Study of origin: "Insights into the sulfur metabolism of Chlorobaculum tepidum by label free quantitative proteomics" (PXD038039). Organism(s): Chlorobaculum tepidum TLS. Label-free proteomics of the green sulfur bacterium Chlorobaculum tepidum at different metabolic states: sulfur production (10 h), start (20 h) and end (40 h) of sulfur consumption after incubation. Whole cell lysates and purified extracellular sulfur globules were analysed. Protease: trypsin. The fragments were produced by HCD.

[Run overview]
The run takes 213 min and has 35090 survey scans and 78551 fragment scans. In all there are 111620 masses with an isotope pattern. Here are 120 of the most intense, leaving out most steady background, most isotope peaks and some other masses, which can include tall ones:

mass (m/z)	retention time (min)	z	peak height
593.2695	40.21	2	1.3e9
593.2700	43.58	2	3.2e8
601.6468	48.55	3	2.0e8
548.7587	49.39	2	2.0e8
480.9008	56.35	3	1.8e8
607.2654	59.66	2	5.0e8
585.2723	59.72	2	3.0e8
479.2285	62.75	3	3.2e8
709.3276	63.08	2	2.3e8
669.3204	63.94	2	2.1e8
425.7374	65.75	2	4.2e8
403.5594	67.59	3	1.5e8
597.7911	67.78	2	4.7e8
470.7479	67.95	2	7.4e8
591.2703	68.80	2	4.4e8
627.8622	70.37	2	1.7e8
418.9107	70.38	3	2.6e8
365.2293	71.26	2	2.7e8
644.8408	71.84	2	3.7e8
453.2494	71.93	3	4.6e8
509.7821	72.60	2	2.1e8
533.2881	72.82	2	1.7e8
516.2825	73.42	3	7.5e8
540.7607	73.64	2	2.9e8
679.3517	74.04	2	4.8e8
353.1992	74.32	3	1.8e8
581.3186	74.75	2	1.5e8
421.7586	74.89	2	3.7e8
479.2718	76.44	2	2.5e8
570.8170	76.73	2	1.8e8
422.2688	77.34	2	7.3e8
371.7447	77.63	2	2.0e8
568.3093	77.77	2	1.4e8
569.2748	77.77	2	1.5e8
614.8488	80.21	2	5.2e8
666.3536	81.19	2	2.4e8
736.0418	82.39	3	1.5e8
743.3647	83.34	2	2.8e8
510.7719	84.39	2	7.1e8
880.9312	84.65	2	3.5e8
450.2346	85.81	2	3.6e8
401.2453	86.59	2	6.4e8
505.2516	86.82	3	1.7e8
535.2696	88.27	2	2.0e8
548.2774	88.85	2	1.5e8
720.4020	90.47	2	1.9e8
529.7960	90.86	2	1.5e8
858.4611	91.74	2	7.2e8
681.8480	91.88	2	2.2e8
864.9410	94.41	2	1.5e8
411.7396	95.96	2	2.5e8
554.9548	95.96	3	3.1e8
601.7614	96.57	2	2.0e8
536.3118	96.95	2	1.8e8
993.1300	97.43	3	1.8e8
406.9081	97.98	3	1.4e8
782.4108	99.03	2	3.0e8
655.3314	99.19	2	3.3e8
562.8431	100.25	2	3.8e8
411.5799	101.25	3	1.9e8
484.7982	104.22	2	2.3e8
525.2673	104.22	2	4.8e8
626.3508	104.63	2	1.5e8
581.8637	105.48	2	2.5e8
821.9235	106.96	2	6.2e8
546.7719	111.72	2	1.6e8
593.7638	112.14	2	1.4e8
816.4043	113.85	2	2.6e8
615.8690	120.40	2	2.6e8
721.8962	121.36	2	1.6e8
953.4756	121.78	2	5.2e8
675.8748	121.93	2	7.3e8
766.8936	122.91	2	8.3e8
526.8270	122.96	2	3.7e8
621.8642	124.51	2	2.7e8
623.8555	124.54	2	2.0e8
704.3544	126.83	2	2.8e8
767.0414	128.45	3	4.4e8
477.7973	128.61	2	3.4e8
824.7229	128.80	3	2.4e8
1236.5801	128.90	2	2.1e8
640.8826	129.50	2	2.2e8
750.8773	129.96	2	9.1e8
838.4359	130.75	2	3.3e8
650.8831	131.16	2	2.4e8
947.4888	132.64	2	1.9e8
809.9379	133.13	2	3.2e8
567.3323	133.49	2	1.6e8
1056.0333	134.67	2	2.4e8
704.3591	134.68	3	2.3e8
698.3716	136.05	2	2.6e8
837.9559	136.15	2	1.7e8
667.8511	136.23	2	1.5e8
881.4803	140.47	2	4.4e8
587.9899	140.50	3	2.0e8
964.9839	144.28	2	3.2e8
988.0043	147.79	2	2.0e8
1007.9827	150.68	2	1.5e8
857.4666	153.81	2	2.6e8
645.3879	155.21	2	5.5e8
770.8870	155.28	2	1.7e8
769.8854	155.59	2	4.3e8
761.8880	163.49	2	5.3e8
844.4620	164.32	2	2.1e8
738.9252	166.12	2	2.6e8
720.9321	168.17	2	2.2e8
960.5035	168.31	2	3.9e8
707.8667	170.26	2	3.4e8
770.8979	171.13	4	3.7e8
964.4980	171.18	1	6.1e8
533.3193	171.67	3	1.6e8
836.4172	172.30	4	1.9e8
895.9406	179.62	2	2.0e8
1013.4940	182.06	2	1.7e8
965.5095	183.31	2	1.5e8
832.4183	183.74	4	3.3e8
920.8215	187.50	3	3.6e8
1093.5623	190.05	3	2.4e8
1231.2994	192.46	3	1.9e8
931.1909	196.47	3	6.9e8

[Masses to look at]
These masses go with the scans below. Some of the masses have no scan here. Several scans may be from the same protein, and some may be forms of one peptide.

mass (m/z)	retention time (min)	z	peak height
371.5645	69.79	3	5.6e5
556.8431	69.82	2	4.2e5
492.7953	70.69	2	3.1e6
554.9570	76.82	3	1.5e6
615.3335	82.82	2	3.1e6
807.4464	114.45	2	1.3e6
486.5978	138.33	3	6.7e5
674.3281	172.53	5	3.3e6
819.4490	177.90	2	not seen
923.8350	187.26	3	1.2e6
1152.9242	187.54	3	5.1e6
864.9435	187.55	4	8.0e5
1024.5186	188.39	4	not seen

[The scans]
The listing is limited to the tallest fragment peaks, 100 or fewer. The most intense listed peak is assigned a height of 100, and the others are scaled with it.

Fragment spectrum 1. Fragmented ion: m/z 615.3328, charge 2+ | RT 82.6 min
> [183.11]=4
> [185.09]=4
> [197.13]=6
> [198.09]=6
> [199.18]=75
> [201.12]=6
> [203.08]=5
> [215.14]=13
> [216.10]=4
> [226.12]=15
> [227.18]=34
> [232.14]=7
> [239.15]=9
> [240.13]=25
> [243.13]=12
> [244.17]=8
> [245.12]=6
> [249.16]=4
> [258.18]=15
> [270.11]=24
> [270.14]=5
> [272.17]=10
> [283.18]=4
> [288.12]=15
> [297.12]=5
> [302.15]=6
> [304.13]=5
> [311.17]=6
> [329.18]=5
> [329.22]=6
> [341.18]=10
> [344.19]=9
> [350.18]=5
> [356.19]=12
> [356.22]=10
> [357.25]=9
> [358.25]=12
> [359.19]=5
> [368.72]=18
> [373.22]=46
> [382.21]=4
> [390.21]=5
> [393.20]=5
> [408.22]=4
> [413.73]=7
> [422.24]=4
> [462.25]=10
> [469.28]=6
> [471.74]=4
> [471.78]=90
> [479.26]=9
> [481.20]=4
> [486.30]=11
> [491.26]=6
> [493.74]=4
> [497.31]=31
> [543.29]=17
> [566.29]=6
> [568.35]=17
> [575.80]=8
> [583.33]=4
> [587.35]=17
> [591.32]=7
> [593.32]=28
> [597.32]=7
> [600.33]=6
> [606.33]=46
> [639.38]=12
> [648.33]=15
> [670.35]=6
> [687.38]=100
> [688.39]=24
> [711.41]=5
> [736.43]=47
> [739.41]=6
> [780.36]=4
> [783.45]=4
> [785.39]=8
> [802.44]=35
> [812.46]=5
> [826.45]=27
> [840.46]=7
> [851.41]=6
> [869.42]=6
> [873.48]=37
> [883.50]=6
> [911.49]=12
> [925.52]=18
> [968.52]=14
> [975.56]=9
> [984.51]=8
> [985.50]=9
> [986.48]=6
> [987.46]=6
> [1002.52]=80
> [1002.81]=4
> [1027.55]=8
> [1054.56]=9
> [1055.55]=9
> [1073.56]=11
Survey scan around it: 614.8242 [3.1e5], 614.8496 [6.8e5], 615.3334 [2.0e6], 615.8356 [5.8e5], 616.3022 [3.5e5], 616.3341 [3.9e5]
Putative peptide: TIVEIGPM(+15.99)TPR
P(correct): 90%
Labelled peaks:
197.13 b2-H2O
215.14 b2
272.17 y2
356.19 y3-NH3
373.22 y3
606.33 prec-H2O²⁺
1027.55 a10
1055.55 b10
Probably co-isolated: LIEANTTIPTR, 2+, precursor 614.85. Ions: b2 227.18, b3 356.22, y4 486.30, y5 587.35, y7 802.44, y8 873.48, y9 1002.52

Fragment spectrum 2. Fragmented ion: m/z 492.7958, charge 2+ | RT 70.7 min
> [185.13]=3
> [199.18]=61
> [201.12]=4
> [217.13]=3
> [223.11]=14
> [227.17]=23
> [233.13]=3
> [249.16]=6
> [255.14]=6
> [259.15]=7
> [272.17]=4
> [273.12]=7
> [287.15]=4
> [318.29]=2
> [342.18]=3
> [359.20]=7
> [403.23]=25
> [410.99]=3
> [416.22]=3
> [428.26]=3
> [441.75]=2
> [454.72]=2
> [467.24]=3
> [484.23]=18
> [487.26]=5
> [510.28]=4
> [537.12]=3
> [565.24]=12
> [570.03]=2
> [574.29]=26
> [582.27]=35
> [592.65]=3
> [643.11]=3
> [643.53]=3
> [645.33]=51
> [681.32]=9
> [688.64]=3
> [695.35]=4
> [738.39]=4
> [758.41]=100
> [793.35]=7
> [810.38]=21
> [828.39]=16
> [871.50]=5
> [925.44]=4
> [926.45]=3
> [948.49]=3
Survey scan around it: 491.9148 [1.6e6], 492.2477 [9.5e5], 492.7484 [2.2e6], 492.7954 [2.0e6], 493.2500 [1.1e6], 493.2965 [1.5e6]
Putative peptide: LILASQSPR
P(correct): 99%
Labelled peaks:
185.13 int LA
199.18 a2
227.17 b2
255.14 y2-NH3
272.17 y2
342.18 y3-NH3
359.20 y3
487.26 y4
574.29 y5
645.33 y6
758.41 y7
871.50 y8
Probably co-isolated: RFYDIDR, 2+, precursor 492.75. Ions: y3 403.23, b3 467.24, b4 582.27, y5 681.32, b5 695.35, b6 810.38, y6 828.39

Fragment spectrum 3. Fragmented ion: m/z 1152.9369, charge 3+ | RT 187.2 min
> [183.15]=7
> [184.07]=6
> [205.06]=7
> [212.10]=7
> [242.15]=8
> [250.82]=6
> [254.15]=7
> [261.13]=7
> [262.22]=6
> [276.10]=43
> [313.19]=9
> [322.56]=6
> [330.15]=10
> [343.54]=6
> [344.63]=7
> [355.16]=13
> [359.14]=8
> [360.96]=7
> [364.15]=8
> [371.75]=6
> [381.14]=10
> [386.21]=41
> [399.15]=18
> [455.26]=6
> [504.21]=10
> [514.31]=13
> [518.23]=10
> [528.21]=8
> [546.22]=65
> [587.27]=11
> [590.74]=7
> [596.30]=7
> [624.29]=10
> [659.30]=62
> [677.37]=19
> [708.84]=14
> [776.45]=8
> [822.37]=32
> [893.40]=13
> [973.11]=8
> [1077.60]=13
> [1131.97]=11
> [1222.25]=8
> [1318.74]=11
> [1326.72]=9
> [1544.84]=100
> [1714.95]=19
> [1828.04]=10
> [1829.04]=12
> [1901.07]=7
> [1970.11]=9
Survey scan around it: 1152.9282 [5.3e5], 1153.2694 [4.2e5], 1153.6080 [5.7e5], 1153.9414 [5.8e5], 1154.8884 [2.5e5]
Putative peptide: AGM(+15.99)IDGVTAEDVAVAAAALGIPEQISTLVYKPGGR
P(correct): 90%
Labelled peaks:
212.10 b3-CH4SO
242.15 int AVA
276.10 b3
313.19 int AVAA
355.16 int PEQ
386.21 y4
504.21 b5
514.31 y5
596.30 b7-CH4SO
677.37 y6
776.45 y7
1077.60 y10
1318.74 y12
1544.84 y14
1714.95 y16
1828.04 y17
1829.04 y17+i
1970.11 y19

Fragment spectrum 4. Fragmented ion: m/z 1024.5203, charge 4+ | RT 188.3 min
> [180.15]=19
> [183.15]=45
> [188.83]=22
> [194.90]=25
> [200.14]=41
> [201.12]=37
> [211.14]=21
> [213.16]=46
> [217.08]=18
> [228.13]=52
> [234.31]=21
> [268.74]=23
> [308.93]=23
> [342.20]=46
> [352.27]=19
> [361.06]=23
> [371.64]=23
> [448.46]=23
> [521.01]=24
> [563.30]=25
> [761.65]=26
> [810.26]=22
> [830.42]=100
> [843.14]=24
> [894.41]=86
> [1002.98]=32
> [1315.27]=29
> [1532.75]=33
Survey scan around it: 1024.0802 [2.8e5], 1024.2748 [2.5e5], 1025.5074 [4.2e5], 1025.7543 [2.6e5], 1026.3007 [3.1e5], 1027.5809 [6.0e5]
Putative peptide: no confident match

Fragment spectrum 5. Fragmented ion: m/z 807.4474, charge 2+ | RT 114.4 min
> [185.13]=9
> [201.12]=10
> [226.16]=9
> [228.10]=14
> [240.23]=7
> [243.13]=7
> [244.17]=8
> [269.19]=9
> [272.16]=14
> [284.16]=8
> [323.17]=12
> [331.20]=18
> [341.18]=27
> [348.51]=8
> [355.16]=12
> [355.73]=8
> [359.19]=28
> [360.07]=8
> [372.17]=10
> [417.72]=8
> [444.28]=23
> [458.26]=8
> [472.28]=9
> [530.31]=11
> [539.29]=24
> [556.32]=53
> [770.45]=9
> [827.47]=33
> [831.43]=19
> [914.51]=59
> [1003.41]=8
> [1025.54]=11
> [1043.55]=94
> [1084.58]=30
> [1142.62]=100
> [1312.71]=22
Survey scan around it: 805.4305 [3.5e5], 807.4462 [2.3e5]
Putative peptide: LSTGIVESGTLPNGLR
P(correct): 99%
Labelled peaks:
201.12 b2
272.16 int TGI
284.16 b3-H2O
331.20 a4
341.18 b4-H2O
359.19 b4
444.28 a5
472.28 b5
539.29 y5-NH3
556.32 y5
770.45 y7
827.47 y8
914.51 y9
1025.54 y10-H2O
1043.55 y10
1142.62 y11
1312.71 y13

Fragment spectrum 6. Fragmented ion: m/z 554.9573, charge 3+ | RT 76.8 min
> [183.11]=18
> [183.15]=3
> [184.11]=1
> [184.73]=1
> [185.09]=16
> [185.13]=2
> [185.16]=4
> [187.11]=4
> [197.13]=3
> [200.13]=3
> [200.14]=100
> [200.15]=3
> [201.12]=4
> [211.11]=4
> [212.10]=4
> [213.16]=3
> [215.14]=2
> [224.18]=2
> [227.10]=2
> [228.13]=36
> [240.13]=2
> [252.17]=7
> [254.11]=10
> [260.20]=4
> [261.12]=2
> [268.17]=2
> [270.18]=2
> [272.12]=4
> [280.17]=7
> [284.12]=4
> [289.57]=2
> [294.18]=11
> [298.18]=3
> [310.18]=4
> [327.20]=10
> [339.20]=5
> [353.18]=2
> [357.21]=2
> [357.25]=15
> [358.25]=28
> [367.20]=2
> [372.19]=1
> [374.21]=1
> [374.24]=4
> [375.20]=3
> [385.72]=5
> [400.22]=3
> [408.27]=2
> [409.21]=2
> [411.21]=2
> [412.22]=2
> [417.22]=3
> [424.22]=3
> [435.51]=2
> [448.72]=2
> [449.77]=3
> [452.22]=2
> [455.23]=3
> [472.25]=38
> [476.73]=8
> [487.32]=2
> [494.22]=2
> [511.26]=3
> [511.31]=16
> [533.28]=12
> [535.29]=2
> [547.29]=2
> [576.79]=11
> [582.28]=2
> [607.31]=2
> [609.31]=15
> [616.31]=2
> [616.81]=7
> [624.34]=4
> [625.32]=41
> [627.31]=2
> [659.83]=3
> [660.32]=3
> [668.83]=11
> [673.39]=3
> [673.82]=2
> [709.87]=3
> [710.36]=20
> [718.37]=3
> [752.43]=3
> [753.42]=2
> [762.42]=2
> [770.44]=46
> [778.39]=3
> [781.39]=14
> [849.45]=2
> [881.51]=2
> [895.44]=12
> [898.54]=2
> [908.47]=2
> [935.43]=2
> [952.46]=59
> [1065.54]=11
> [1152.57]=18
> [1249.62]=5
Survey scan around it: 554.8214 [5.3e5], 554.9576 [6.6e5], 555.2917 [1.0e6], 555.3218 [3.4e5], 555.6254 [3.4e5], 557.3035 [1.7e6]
Putative peptide: NIVSPSIGNATHPAER
P(correct): 99%
Labelled peaks:
183.11 int SI-H2O
185.09 int SP
185.16 int IV-CO
187.11 int VS
200.14 a2
201.12 int SI
211.11 b2-NH3
213.16 int IV
228.13 b2
254.11 int SPS-H2O
272.12 int SPS
280.17 int PSI-H2O
298.18 int PSI
310.18 b3-NH3
327.20 b3
372.19 int SIGN
375.20 y3
455.23 y4-NH3
472.25 y4
476.73 y9²⁺
533.28 y10²⁺
576.79 y11²⁺
609.31 y5
616.31 y12-H2O²⁺
616.81 y12-NH3²⁺
625.32 y12²⁺
659.83 y13-H2O²⁺
660.32 y13-NH3²⁺
668.83 y13²⁺
710.36 y6
718.37 y14²⁺
781.39 y7
895.44 y8
935.43 y9-NH3
952.46 y9
1065.54 y10
1152.57 y11
1249.62 y12

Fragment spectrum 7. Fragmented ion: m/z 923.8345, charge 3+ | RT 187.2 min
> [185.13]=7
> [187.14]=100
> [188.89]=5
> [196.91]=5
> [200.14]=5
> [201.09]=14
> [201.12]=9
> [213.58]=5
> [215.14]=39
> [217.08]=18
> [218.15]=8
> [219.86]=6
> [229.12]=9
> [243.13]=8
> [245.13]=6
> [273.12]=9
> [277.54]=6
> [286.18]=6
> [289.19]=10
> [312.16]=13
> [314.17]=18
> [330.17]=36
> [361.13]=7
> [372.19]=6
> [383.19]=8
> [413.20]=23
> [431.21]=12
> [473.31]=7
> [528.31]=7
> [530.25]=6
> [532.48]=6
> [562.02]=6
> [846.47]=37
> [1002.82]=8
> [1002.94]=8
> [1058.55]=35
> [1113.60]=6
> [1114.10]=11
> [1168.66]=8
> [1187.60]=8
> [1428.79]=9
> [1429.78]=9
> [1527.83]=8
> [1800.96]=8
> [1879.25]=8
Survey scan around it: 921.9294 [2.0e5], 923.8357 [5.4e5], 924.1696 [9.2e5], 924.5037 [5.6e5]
Putative peptide: TLDTIAELLTGNVLKEPDPFELAAAK
P(correct): 90%
Labelled peaks:
185.13 int IA
187.14 a2
200.14 y2-H2O
201.09 int AE
201.12 y2-NH3
215.14 b2
217.08 int DT
218.15 y2
229.12 int LD
243.13 int EL
245.13 int PF
273.12 int TGN
286.18 int TIA
289.19 y3
312.16 b3-H2O
314.17 int IAE
330.17 b3
372.19 int TGNV
413.20 b4-H2O
431.21 b4
473.31 y5
846.47 y8
1058.55 y10
1113.60 y21²⁺
1114.10 y21²⁺+i
1187.60 y11
1527.83 y14

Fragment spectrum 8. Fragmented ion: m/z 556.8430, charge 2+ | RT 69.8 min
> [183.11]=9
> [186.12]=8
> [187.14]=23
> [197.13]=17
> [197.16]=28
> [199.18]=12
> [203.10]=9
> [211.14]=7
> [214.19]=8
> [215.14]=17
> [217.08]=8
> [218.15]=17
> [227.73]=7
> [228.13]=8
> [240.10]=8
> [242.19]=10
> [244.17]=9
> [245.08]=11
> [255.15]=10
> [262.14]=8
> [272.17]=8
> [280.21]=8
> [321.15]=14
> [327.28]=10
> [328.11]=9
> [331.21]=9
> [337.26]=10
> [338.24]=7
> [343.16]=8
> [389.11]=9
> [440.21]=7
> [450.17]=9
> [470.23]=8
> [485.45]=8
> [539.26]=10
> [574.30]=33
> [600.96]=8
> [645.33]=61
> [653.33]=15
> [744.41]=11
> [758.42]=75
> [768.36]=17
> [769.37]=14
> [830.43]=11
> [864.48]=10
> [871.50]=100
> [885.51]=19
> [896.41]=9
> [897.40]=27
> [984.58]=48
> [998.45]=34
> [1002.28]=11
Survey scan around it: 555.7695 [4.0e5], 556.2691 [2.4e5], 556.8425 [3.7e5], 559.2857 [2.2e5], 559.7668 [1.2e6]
Against scan 2, the neutral mass is about 128.09 Da heavier. Shared peaks include scan 2's y2, y5, y6, y7 and y8.
Putative peptide: KLILASQSPR
P(correct): 99%
Labelled peaks:
214.19 a2
242.19 b2
255.15 y2-NH3
272.17 y2
327.28 a3
337.26 b3-H2O
338.24 b3-NH3
470.23 y4-NH3
574.30 y5
645.33 y6
758.42 y7
871.50 y8
984.58 y9

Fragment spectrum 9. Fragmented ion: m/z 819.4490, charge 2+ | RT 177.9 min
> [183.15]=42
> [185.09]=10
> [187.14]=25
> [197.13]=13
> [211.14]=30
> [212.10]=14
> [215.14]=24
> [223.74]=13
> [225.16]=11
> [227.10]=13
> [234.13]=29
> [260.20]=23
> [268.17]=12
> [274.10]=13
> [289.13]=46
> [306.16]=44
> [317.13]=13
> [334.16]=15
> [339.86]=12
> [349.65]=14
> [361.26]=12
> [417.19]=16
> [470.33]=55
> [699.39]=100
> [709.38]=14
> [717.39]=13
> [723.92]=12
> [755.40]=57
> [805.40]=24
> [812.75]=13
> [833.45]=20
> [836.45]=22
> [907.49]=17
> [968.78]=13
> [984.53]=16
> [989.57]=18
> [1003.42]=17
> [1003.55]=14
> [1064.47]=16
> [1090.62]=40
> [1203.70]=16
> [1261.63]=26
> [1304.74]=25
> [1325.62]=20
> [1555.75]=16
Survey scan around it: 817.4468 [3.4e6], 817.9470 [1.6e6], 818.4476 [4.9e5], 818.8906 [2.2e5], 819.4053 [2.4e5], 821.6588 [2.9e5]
Putative peptide: WFTLTYELNPLLK
P(correct): 99%
Labelled peaks:
260.20 y2
306.16 a2
334.16 b2
417.19 b3-H2O
470.33 y4
989.57 y8
1090.62 y9
1203.70 y10
1304.74 y11

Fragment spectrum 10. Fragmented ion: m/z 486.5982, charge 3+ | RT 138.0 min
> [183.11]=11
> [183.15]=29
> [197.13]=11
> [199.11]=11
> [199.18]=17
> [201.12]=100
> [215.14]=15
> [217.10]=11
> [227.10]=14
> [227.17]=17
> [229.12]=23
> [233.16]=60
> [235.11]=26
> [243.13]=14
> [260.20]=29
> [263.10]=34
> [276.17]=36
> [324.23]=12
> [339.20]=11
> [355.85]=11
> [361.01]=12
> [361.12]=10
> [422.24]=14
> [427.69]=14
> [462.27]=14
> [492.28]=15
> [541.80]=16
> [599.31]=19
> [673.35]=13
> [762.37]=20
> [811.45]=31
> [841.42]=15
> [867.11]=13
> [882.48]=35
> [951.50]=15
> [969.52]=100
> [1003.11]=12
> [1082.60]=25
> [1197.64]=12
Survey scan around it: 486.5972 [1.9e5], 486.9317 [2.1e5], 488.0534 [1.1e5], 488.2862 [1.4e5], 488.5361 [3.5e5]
Putative peptide: LFDLSAYRPFTK
P(correct): 99%
Labelled peaks:
233.16 a2
492.28 y4
541.80 y9²⁺
599.31 y10²⁺
811.45 y6
882.48 y7
951.50 y8-H2O
969.52 y8
1082.60 y9
1197.64 y10

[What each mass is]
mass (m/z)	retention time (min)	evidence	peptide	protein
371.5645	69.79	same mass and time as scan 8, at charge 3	KLILASQSPR	maf
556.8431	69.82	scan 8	KLILASQSPR	maf
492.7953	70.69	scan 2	LILASQSPR	maf
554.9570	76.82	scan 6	NIVSPSIGNATHPAER	Peptidase, M16 family (Q8KB59)
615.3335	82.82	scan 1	TIVEIGPM(+15.99)TPR	maf
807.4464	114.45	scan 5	LSTGIVESGTLPNGLR	Peptidase, M16 family (Q8KB59)
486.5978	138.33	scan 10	LFDLSAYRPFTK	Peptidase, M16 family (Q8KB59)
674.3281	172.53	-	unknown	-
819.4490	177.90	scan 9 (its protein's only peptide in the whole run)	WFTLTYELNPLLK	Hydrolase, alpha/beta hydrolase fold family (Q8KD04) (rests on one peptide)
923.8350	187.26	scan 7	TLDTIAELLTGNVLKEPDPFELAAAK	Peptidase, M16 family (Q8KB59)
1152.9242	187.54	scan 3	AGM(+15.99)IDGVTAEDVAVAAAALGIPEQISTLVYKPGGR	Peptidase, M16 family (Q8KB59)
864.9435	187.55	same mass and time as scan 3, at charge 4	AGM(+15.99)IDGVTAEDVAVAAAALGIPEQISTLVYKPGGR	Peptidase, M16 family (Q8KB59)
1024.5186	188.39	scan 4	unknown	-

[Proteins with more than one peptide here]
- Scans 1, 2 and 8: 3 peptides of dTTP/UTP pyrophosphatase (maf, Q8KDS1). These scans cover residues 6-15 and 128-138 of its 197 residues.
- Scans 3, 5, 6, 7 and 10: 5 peptides of Peptidase, M16 family (CT1932, Q8KB59). These scans cover residues 12-43, 251-262, 345-370 and 408-442 of its 442 residues.